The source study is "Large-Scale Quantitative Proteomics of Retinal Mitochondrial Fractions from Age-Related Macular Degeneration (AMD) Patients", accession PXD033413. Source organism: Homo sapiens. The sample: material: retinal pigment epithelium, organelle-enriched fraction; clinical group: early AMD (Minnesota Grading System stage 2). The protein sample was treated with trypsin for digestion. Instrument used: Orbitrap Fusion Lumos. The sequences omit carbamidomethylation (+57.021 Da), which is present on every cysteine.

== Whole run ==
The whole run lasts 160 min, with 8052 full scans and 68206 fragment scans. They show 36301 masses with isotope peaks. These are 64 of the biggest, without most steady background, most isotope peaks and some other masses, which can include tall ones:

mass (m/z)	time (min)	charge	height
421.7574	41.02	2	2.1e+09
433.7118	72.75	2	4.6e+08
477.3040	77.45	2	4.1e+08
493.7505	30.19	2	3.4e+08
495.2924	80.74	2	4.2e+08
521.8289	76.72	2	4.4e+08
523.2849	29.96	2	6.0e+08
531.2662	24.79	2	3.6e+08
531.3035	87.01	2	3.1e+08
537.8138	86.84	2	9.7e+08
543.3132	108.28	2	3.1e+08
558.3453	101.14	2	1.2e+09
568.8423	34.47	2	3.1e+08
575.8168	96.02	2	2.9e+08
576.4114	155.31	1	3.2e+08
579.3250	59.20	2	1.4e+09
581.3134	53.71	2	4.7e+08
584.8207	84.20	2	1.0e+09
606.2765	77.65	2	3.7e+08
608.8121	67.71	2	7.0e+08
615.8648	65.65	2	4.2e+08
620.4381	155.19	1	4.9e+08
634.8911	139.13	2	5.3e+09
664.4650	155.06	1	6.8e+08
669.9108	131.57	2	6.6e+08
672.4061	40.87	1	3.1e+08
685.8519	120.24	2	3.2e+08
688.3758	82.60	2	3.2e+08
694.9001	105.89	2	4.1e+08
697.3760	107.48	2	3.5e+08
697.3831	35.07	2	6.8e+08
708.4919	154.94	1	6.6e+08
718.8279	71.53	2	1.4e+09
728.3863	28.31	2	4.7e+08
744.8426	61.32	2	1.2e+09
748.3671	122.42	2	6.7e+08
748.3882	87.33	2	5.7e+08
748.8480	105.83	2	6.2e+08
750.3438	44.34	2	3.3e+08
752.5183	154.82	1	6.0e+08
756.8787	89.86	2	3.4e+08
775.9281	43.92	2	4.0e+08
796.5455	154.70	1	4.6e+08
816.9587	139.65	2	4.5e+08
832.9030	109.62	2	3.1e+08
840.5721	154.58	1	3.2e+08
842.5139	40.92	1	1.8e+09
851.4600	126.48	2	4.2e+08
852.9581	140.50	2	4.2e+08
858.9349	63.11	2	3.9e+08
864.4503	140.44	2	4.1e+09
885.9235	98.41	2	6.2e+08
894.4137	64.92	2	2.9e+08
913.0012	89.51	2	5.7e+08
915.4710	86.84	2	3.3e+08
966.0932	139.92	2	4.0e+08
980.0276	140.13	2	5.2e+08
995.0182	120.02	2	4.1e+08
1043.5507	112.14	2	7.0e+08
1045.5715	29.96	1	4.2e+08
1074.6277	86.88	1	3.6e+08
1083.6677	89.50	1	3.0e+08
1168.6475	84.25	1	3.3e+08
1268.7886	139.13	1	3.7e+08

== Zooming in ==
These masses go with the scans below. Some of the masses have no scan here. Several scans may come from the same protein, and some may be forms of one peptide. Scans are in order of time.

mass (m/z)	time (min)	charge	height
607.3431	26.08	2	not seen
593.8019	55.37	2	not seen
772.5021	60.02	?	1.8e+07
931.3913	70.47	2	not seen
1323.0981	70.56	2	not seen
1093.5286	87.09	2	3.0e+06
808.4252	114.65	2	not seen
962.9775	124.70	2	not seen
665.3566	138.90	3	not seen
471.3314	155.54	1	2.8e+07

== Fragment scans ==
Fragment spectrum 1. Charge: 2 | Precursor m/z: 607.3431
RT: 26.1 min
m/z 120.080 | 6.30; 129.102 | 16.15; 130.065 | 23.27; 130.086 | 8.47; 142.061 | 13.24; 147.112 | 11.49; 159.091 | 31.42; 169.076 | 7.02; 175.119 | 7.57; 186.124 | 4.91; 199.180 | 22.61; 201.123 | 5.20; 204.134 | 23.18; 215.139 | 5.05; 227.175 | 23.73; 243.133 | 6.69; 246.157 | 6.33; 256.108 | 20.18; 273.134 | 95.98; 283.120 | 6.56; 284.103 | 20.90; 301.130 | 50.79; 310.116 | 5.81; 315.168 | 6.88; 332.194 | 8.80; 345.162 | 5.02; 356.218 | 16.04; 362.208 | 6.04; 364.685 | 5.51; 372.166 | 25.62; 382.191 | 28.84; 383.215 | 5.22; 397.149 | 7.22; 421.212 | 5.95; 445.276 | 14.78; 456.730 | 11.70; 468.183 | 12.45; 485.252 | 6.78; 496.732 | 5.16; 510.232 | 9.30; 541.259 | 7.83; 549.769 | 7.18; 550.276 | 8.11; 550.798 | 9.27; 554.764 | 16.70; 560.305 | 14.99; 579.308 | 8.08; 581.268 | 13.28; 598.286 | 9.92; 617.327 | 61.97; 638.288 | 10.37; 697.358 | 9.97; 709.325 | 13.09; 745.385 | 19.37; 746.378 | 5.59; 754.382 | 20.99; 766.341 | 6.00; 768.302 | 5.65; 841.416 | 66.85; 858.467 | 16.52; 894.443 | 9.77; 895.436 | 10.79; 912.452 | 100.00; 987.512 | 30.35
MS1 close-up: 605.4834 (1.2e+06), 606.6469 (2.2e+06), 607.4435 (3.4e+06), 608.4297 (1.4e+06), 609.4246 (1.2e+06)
Sequences that fit:
* ILEIQPHHAR [99%]
From: GPI ethanolamine phosphate transferase 3, catalytic subunit (PIGO, Q8TEQ8)
Marked peaks:
m/z 120.080 | 6.30 (n/a); 129.102 | 16.15 (n/a); 130.065 | 23.27 (n/a); 130.086 | 8.47 (n/a); 142.061 | 13.24 (n/a); 147.112 | 11.49 (n/a); 159.091 | 31.42 (n/a); 169.076 | 7.02 (n/a); 175.119 | 7.57 (y1); 186.124 | 4.91 (n/a); 199.180 | 22.61 (a2); 201.123 | 5.20 (n/a); 204.134 | 23.18 (n/a); 215.139 | 5.05 (n/a); 227.175 | 23.73 (b2); 243.133 | 6.69 (n/a); 246.157 | 6.33 (y2); 256.108 | 20.18 (n/a); 273.134 | 95.98 (n/a); 283.120 | 6.56 (n/a); 284.103 | 20.90 (n/a); 301.130 | 50.79 (n/a); 310.116 | 5.81 (n/a); 315.168 | 6.88 (n/a); 332.194 | 8.80 (n/a); 345.162 | 5.02 (n/a); 356.218 | 16.04 (b3); 362.208 | 6.04 (n/a); 364.685 | 5.51 (y6-NH3 2+); 372.166 | 25.62 (n/a); 382.191 | 28.84 (n/a); 383.215 | 5.22 (y3); 397.149 | 7.22 (n/a); 421.212 | 5.95 (n/a); 445.276 | 14.78 (n/a); 456.730 | 11.70 (n/a); 468.183 | 12.45 (n/a); 485.252 | 6.78 (y8-H2O 2+); 496.732 | 5.16 (n/a); 510.232 | 9.30 (n/a); 541.259 | 7.83 (n/a); 549.769 | 7.18 (n/a); 550.276 | 8.11 (n/a); 550.798 | 9.27 (y9 2+); 554.764 | 16.70 (n/a); 560.305 | 14.99 (n/a); 579.308 | 8.08 (n/a); 581.268 | 13.28 (n/a); 598.286 | 9.92 (n/a); 617.327 | 61.97 (y5); 638.288 | 10.37 (n/a); 697.358 | 9.97 (n/a); 709.325 | 13.09 (n/a); 745.385 | 19.37 (y6); 746.378 | 5.59 (n/a); 754.382 | 20.99 (n/a); 766.341 | 6.00 (n/a); 768.302 | 5.65 (n/a); 841.416 | 66.85 (n/a); 858.467 | 16.52 (y7); 894.443 | 9.77 (n/a); 895.436 | 10.79 (n/a); 912.452 | 100.00 (n/a); 987.512 | 30.35 (y8)
Another precursor seems to contribute: NWASGHDLQGK (2+, m/z 606.79): y1 147.11, y2 204.13, b2 301.13, y3 332.19, b3 372.17, y4 445.28, y5 560.31, y6 697.36, y7 754.38, b7 768.30, y8 841.42, y9 912.45

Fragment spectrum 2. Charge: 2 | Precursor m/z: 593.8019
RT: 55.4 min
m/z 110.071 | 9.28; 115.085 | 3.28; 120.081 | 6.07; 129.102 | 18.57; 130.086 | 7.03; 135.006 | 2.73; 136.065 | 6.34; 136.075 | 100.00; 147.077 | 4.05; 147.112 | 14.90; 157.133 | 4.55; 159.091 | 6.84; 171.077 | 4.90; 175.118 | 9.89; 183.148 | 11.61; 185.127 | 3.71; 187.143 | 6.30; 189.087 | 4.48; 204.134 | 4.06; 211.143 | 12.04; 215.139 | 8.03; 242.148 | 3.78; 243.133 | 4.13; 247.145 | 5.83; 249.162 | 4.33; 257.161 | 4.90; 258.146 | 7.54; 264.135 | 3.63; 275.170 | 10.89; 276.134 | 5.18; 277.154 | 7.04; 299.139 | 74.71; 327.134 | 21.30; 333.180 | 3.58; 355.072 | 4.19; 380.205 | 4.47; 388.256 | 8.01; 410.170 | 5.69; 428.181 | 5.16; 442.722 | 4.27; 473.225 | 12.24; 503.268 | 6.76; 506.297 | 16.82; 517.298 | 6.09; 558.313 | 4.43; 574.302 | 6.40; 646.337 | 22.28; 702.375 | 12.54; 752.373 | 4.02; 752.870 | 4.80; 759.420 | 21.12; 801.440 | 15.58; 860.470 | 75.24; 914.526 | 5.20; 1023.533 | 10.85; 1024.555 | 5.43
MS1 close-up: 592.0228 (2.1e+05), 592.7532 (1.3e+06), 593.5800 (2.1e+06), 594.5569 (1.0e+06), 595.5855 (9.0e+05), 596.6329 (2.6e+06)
Sequences that fit:
* YYTLEEIQK [99%]
From: Cytochrome b5 (CYB5A, P00167)
Marked peaks:
m/z 110.071 | 9.28 (n/a); 115.085 | 3.28 (n/a); 120.081 | 6.07 (n/a); 129.102 | 18.57 (y1-H2O); 130.086 | 7.03 (y1-NH3); 135.006 | 2.73 (n/a); 136.065 | 6.34 (n/a); 136.075 | 100.00 (immonium Y); 147.077 | 4.05 (n/a); 147.112 | 14.90 (y1); 157.133 | 4.55 (n/a); 159.091 | 6.84 (n/a); 171.077 | 4.90 (n/a); 175.118 | 9.89 (n/a); 183.148 | 11.61 (n/a); 185.127 | 3.71 (n/a); 187.143 | 6.30 (int TL-CO); 189.087 | 4.48 (n/a); 204.134 | 4.06 (n/a); 211.143 | 12.04 (n/a); 215.139 | 8.03 (int TL); 242.148 | 3.78 (int IQ); 243.133 | 4.13 (int LE); 247.145 | 5.83 (n/a); 249.162 | 4.33 (n/a); 257.161 | 4.90 (y2-H2O); 258.146 | 7.54 (y2-NH3); 264.135 | 3.63 (n/a); 275.170 | 10.89 (y2); 276.134 | 5.18 (n/a); 277.154 | 7.04 (n/a); 299.139 | 74.71 (a2); 327.134 | 21.30 (b2); 333.180 | 3.58 (n/a); 355.072 | 4.19 (n/a); 380.205 | 4.47 (n/a); 388.256 | 8.01 (y3); 410.170 | 5.69 (b3-H2O); 428.181 | 5.16 (b3); 442.722 | 4.27 (n/a); 473.225 | 12.24 (int TLEE); 503.268 | 6.76 (y8-H2O 2+); 506.297 | 16.82 (n/a); 517.298 | 6.09 (y4); 558.313 | 4.43 (n/a); 574.302 | 6.40 (n/a); 646.337 | 22.28 (y5); 702.375 | 12.54 (n/a); 752.373 | 4.02 (n/a); 752.870 | 4.80 (n/a); 759.420 | 21.12 (y6); 801.440 | 15.58 (n/a); 860.470 | 75.24 (y7); 914.526 | 5.20 (n/a); 1023.533 | 10.85 (y8); 1024.555 | 5.43 (n/a)

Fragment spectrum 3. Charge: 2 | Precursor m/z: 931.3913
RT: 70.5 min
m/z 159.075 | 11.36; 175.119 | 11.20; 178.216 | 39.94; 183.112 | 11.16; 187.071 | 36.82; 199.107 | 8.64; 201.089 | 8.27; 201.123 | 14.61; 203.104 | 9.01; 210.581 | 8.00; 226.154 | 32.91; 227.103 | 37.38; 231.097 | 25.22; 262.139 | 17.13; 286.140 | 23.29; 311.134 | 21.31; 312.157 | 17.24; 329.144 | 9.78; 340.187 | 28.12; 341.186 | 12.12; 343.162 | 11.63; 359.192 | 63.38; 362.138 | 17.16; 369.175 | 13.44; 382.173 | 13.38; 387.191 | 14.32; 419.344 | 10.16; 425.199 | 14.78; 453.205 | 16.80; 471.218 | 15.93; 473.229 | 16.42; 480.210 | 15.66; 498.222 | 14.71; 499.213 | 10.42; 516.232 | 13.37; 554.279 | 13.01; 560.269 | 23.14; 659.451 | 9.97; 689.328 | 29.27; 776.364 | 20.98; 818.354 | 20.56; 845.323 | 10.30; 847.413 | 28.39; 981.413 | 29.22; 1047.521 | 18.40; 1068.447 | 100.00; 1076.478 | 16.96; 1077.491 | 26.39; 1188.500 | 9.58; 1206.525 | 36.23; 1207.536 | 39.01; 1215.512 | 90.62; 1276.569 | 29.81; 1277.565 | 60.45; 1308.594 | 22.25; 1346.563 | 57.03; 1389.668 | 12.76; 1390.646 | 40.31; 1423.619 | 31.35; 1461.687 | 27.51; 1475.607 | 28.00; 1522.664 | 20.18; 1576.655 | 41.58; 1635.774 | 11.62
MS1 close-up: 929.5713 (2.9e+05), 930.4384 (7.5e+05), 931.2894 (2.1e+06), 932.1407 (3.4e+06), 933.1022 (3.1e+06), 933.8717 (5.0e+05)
Sequences that fit:
* GEVTEMFSYEESNPKD [99%]
From: Signal peptide peptidase (HM13, Q8TCT9)
Marked peaks:
m/z 159.075 | 11.36 (a2); 175.119 | 11.20 (n/a); 178.216 | 39.94 (n/a); 183.112 | 11.16 (int VT-H2O); 187.071 | 36.82 (b2); 199.107 | 8.64 (n/a); 201.089 | 8.27 (n/a); 201.123 | 14.61 (int VT); 203.104 | 9.01 (int TE-CO); 210.581 | 8.00 (n/a); 226.154 | 32.91 (int PK); 227.103 | 37.38 (n/a); 231.097 | 25.22 (int TE); 262.139 | 17.13 (y2); 286.140 | 23.29 (b3); 311.134 | 21.31 (n/a); 312.157 | 17.24 (n/a); 329.144 | 9.78 (n/a); 340.187 | 28.12 (n/a); 341.186 | 12.12 (y3-H2O); 343.162 | 11.63 (n/a); 359.192 | 63.38 (y3); 362.138 | 17.16 (int TEM); 369.175 | 13.44 (b4-H2O); 382.173 | 13.38 (n/a); 387.191 | 14.32 (b4); 419.344 | 10.16 (n/a); 425.199 | 14.78 (n/a); 453.205 | 16.80 (n/a); 471.218 | 15.93 (n/a); 473.229 | 16.42 (y4); 480.210 | 15.66 (n/a); 498.222 | 14.71 (b5-H2O); 499.213 | 10.42 (n/a); 516.232 | 13.37 (b5); 554.279 | 13.01 (n/a); 560.269 | 23.14 (y5); 659.451 | 9.97 (n/a); 689.328 | 29.27 (n/a); 776.364 | 20.98 (n/a); 818.354 | 20.56 (y7); 845.323 | 10.30 (n/a); 847.413 | 28.39 (n/a); 981.413 | 29.22 (y8); 1047.521 | 18.40 (n/a); 1068.447 | 100.00 (y9); 1076.478 | 16.96 (n/a); 1077.491 | 26.39 (n/a); 1188.500 | 9.58 (n/a); 1206.525 | 36.23 (n/a); 1207.536 | 39.01 (n/a); 1215.512 | 90.62 (y10); 1276.569 | 29.81 (n/a); 1277.565 | 60.45 (n/a); 1308.594 | 22.25 (n/a); 1346.563 | 57.03 (y11); 1389.668 | 12.76 (n/a); 1390.646 | 40.31 (n/a); 1423.619 | 31.35 (n/a); 1461.687 | 27.51 (n/a); 1475.607 | 28.00 (y12); 1522.664 | 20.18 (n/a); 1576.655 | 41.58 (y13); 1635.774 | 11.62 (n/a)

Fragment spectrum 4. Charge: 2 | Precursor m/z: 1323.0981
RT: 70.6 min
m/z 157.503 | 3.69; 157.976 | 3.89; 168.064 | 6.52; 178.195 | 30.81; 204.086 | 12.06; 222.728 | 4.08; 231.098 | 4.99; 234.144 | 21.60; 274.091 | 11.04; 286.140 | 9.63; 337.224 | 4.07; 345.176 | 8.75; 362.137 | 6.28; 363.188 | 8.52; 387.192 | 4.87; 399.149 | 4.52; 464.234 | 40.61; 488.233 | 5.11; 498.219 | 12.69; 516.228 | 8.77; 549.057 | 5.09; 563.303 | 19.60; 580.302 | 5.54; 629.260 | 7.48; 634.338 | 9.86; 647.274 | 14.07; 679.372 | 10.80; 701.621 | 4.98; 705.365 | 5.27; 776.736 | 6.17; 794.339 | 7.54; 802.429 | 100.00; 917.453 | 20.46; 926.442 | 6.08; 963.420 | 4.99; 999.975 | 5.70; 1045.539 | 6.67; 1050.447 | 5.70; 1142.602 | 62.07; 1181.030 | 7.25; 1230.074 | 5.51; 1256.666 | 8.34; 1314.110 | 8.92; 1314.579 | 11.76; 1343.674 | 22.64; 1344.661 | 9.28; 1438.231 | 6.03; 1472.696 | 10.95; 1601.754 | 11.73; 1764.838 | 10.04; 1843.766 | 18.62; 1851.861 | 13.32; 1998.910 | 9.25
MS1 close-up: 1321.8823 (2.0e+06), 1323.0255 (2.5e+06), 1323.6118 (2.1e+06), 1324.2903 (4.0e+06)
Relative to scan 3, this peptide measures about 783.41 Da heavier. Recurring here: that scan's b3, b4 and b5. Moved by the same mass: scan 3's y2 to 1045.54 (y10 here), y3 to 1142.60 (y11 here), y4 to 1256.67 (y12 here), y5 to 1343.67 (y13 here), y7 to 1601.75 (y15 here).
Sequences that fit:
* GEVTEMFSYEESNPKDPAAVTESK [99%]
From: Signal peptide peptidase (HM13, Q8TCT9)
Marked peaks:
m/z 157.503 | 3.69 (n/a); 157.976 | 3.89 (n/a); 168.064 | 6.52 (n/a); 178.195 | 30.81 (n/a); 204.086 | 12.06 (n/a); 222.728 | 4.08 (n/a); 231.098 | 4.99 (int TE); 234.144 | 21.60 (y2); 274.091 | 11.04 (n/a); 286.140 | 9.63 (b3); 337.224 | 4.07 (n/a); 345.176 | 8.75 (y3-H2O); 362.137 | 6.28 (int TEM); 363.188 | 8.52 (y3); 387.192 | 4.87 (b4); 399.149 | 4.52 (n/a); 464.234 | 40.61 (y4); 488.233 | 5.11 (a5); 498.219 | 12.69 (b5-H2O); 516.228 | 8.77 (b5); 549.057 | 5.09 (n/a); 563.303 | 19.60 (y5); 580.302 | 5.54 (n/a); 629.260 | 7.48 (b6-H2O); 634.338 | 9.86 (y6); 647.274 | 14.07 (b6); 679.372 | 10.80 (n/a); 701.621 | 4.98 (n/a); 705.365 | 5.27 (y7); 776.736 | 6.17 (n/a); 794.339 | 7.54 (b7); 802.429 | 100.00 (y8); 917.453 | 20.46 (y9); 926.442 | 6.08 (y17 2+); 963.420 | 4.99 (n/a); 999.975 | 5.70 (y18 2+); 1045.539 | 6.67 (y10); 1050.447 | 5.70 (n/a); 1142.602 | 62.07 (y11); 1181.030 | 7.25 (n/a); 1230.074 | 5.51 (y22 2+); 1256.666 | 8.34 (y12); 1314.110 | 8.92 (precursor-H2O 2+); 1314.579 | 11.76 (precursor-NH3 2+); 1343.674 | 22.64 (y13); 1344.661 | 9.28 (n/a); 1438.231 | 6.03 (n/a); 1472.696 | 10.95 (y14); 1601.754 | 11.73 (y15); 1764.838 | 10.04 (y16); 1843.766 | 18.62 (b16); 1851.861 | 13.32 (y17); 1998.910 | 9.25 (y18)

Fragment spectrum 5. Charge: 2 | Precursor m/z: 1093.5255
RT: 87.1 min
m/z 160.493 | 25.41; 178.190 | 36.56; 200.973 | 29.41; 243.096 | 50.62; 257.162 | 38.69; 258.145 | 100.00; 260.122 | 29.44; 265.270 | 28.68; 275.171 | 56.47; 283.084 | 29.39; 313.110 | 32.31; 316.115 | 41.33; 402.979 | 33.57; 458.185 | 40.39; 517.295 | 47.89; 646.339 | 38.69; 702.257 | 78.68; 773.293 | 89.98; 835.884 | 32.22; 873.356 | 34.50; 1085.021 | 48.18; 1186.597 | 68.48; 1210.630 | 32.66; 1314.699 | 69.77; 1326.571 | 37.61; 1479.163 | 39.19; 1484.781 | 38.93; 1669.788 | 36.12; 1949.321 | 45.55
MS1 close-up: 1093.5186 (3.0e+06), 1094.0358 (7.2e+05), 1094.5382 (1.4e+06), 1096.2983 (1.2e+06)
Compared with scan 2, this peptide measures about 999.45 Da heavier. Shared peaks include scan 2's y2, y4 and y5. Moved by the same mass: scan 2's b2 to 1326.57 (b11 here).
Sequences that fit:
* [Acetyl]-AEQSDEAVKYYTLEEIQK [99%]
From: Cytochrome b5 (CYB5A, P00167)
Marked peaks:
m/z 160.493 | 25.41 (n/a); 178.190 | 36.56 (n/a); 200.973 | 29.41 (n/a); 243.096 | 50.62 (b2); 257.162 | 38.69 (y2-H2O); 258.145 | 100.00 (y2-NH3); 260.122 | 29.44 (n/a); 265.270 | 28.68 (n/a); 275.171 | 56.47 (y2); 283.084 | 29.39 (n/a); 313.110 | 32.31 (n/a); 316.115 | 41.33 (int DEA); 402.979 | 33.57 (n/a); 458.185 | 40.39 (b4); 517.295 | 47.89 (y4); 646.339 | 38.69 (y5); 702.257 | 78.68 (b6); 773.293 | 89.98 (b7); 835.884 | 32.22 (n/a); 873.356 | 34.50 (n/a); 1085.021 | 48.18 (precursor-NH3 2+); 1186.597 | 68.48 (y9); 1210.630 | 32.66 (n/a); 1314.699 | 69.77 (y10); 1326.571 | 37.61 (b11); 1479.163 | 39.19 (n/a); 1484.781 | 38.93 (y12); 1669.788 | 36.12 (b14); 1949.321 | 45.55 (n/a)

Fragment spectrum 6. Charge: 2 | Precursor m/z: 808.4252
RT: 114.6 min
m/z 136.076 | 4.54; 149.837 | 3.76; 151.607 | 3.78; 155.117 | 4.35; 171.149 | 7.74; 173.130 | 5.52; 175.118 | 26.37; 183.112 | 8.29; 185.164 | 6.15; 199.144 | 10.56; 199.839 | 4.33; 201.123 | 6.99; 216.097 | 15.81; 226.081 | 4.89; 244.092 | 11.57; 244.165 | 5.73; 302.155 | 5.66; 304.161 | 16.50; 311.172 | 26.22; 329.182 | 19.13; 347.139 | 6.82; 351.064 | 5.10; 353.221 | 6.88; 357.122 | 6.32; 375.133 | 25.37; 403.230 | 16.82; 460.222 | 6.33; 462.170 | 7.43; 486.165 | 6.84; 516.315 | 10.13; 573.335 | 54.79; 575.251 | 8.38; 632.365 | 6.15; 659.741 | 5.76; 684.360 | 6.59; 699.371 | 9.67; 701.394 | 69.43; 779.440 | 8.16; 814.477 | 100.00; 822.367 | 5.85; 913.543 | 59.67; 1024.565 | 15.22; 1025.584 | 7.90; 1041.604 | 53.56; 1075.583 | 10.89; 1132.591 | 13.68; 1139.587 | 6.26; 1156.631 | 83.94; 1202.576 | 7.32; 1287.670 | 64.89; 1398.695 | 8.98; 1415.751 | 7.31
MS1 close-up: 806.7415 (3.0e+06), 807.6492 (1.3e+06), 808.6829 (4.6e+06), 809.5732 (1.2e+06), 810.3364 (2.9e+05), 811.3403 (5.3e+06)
Sequences that fit:
* LSQMDQVIQGLVER [99%]
From: GPI ethanolamine phosphate transferase 3, catalytic subunit (PIGO, Q8TEQ8)
Marked peaks:
m/z 136.076 | 4.54 (n/a); 149.837 | 3.76 (n/a); 151.607 | 3.78 (n/a); 155.117 | 4.35 (n/a); 171.149 | 7.74 (n/a); 173.130 | 5.52 (a2); 175.118 | 26.37 (y1); 183.112 | 8.29 (b2-H2O); 185.164 | 6.15 (n/a); 199.144 | 10.56 (n/a); 199.839 | 4.33 (n/a); 201.123 | 6.99 (b2); 216.097 | 15.81 (int SQ); 226.081 | 4.89 (n/a); 244.092 | 11.57 (int DQ); 244.165 | 5.73 (n/a); 302.155 | 5.66 (n/a); 304.161 | 16.50 (y2); 311.172 | 26.22 (b3-H2O); 329.182 | 19.13 (b3); 347.139 | 6.82 (int SQM); 351.064 | 5.10 (n/a); 353.221 | 6.88 (n/a); 357.122 | 6.32 (n/a); 375.133 | 25.37 (int QMD); 403.230 | 16.82 (y3); 460.222 | 6.33 (b4); 462.170 | 7.43 (n/a); 486.165 | 6.84 (n/a); 516.315 | 10.13 (y4); 573.335 | 54.79 (y5); 575.251 | 8.38 (b5); 632.365 | 6.15 (n/a); 659.741 | 5.76 (n/a); 684.360 | 6.59 (y6-NH3); 699.371 | 9.67 (n/a); 701.394 | 69.43 (y6); 779.440 | 8.16 (n/a); 814.477 | 100.00 (y7); 822.367 | 5.85 (n/a); 913.543 | 59.67 (y8); 1024.565 | 15.22 (n/a); 1025.584 | 7.90 (n/a); 1041.604 | 53.56 (y9); 1075.583 | 10.89 (n/a); 1132.591 | 13.68 (n/a); 1139.587 | 6.26 (n/a); 1156.631 | 83.94 (y10); 1202.576 | 7.32 (n/a); 1287.670 | 64.89 (y11); 1398.695 | 8.98 (y12-NH3); 1415.751 | 7.31 (n/a)

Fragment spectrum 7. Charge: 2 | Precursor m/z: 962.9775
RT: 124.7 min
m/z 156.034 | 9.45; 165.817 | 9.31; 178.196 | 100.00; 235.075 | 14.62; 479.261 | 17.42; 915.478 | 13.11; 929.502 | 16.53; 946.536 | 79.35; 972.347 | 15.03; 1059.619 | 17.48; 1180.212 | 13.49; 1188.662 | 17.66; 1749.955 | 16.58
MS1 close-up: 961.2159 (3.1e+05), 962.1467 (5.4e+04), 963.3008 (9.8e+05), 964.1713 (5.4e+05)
Sequences that fit:
* SM[Oxidation]M[Oxidation]GGGLAEIPGLSINFAK [90%]
From: Peroxisomal multifunctional enzyme type 2 (HSD17B4, P51659)
Marked peaks:
m/z 156.034 | 9.45 (n/a); 165.817 | 9.31 (n/a); 178.196 | 100.00 (n/a); 235.075 | 14.62 (b2); 479.261 | 17.42 (y4); 915.478 | 13.11 (n/a); 929.502 | 16.53 (y9-NH3); 946.536 | 79.35 (y9); 972.347 | 15.03 (n/a); 1059.619 | 17.48 (y10); 1180.212 | 13.49 (n/a); 1188.662 | 17.66 (y11); 1749.955 | 16.58 (n/a)

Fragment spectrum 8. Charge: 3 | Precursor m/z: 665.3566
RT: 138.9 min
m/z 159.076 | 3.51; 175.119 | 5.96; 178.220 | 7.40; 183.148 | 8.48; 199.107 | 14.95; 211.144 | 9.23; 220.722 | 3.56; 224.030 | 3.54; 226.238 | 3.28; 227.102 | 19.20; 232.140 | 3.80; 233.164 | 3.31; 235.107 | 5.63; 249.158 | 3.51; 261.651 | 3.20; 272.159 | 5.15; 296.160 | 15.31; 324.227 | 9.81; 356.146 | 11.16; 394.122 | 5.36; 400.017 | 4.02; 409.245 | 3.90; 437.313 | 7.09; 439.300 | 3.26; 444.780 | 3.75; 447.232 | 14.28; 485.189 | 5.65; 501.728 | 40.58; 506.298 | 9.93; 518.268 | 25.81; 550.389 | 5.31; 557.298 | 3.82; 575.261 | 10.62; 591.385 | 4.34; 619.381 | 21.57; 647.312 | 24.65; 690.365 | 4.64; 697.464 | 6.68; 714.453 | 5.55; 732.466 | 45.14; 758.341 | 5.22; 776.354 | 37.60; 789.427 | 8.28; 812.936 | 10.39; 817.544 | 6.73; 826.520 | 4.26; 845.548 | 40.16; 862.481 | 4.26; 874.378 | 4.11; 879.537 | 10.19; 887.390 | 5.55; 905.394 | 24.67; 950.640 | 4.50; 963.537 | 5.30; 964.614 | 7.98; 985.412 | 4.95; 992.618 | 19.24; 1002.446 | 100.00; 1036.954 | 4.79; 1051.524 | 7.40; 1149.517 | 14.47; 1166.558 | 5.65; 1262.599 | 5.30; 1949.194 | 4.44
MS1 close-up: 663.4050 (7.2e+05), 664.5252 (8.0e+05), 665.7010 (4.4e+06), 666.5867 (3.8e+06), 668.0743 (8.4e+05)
Sequences that fit:
* LPPTPLLLFPEEEATNGR [99%]
From: Lipid droplet-regulating VLDL assembly factor AUP1 (AUP1, Q9Y679)
Marked peaks:
m/z 159.076 | 3.51 (n/a); 175.119 | 5.96 (y1); 178.220 | 7.40 (n/a); 183.148 | 8.48 (a2); 199.107 | 14.95 (int PT); 211.144 | 9.23 (b2); 220.722 | 3.56 (n/a); 224.030 | 3.54 (n/a); 226.238 | 3.28 (n/a); 227.102 | 19.20 (int PE); 232.140 | 3.80 (y2); 233.164 | 3.31 (n/a); 235.107 | 5.63 (n/a); 249.158 | 3.51 (n/a); 261.651 | 3.20 (n/a); 272.159 | 5.15 (n/a); 296.160 | 15.31 (int PPT); 324.227 | 9.81 (int PLL); 356.146 | 11.16 (int PEE); 394.122 | 5.36 (n/a); 400.017 | 4.02 (n/a); 409.245 | 3.90 (b4); 437.313 | 7.09 (int PLLL); 439.300 | 3.26 (n/a); 444.780 | 3.75 (n/a); 447.232 | 14.28 (y4); 485.189 | 5.65 (int PEEE); 501.728 | 40.58 (y9 2+); 506.298 | 9.93 (b5); 518.268 | 25.81 (y5); 550.389 | 5.31 (n/a); 557.298 | 3.82 (n/a); 575.261 | 10.62 (y10 2+); 591.385 | 4.34 (a6); 619.381 | 21.57 (b6); 647.312 | 24.65 (y6); 690.365 | 4.64 (n/a); 697.464 | 6.68 (n/a); 714.453 | 5.55 (b7-H2O); 732.466 | 45.14 (b7); 758.341 | 5.22 (y7-H2O); 776.354 | 37.60 (y7); 789.427 | 8.28 (n/a); 812.936 | 10.39 (n/a); 817.544 | 6.73 (n/a); 826.520 | 4.26 (n/a); 845.548 | 40.16 (b8); 862.481 | 4.26 (n/a); 874.378 | 4.11 (n/a); 879.537 | 10.19 (n/a); 887.390 | 5.55 (y8-H2O); 905.394 | 24.67 (y8); 950.640 | 4.50 (n/a); 963.537 | 5.30 (n/a); 964.614 | 7.98 (n/a); 985.412 | 4.95 (n/a); 992.618 | 19.24 (b9); 1002.446 | 100.00 (y9); 1036.954 | 4.79 (n/a); 1051.524 | 7.40 (n/a); 1149.517 | 14.47 (y10); 1166.558 | 5.65 (n/a); 1262.599 | 5.30 (y11); 1949.194 | 4.44 (n/a)

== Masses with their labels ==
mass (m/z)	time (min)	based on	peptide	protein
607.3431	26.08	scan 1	ILEIQPHHAR	PIGO
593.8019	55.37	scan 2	YYTLEEIQK	CYB5A
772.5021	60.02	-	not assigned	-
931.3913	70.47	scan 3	GEVTEMFSYEESNPKD	HM13
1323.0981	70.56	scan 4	GEVTEMFSYEESNPKDPAAVTESK	HM13
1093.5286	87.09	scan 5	[Acetyl]-AEQSDEAVKYYTLEEIQK	CYB5A
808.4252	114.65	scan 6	LSQMDQVIQGLVER	PIGO
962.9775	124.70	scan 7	SM[Oxidation]M[Oxidation]GGGLAEIPGLSINFAK	HSD17B4
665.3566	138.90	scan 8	LPPTPLLLFPEEEATNGR	AUP1
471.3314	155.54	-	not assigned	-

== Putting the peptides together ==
- Scans 1 and 6: 2 peptides of GPI ethanolamine phosphate transferase 3, catalytic subunit (PIGO, Q8TEQ8). These scans cover residues 110-119 and 252-265 of its 1089 residues.
- Scans 2 and 5: 2 peptides of Cytochrome b5 (CYB5A, P00167). These scans cover residues 2-19 of its 134 residues.
- Scans 3 and 4: 2 peptides of Signal peptide peptidase (HM13, Q8TCT9). These scans cover residues 338-361 of its 377 residues.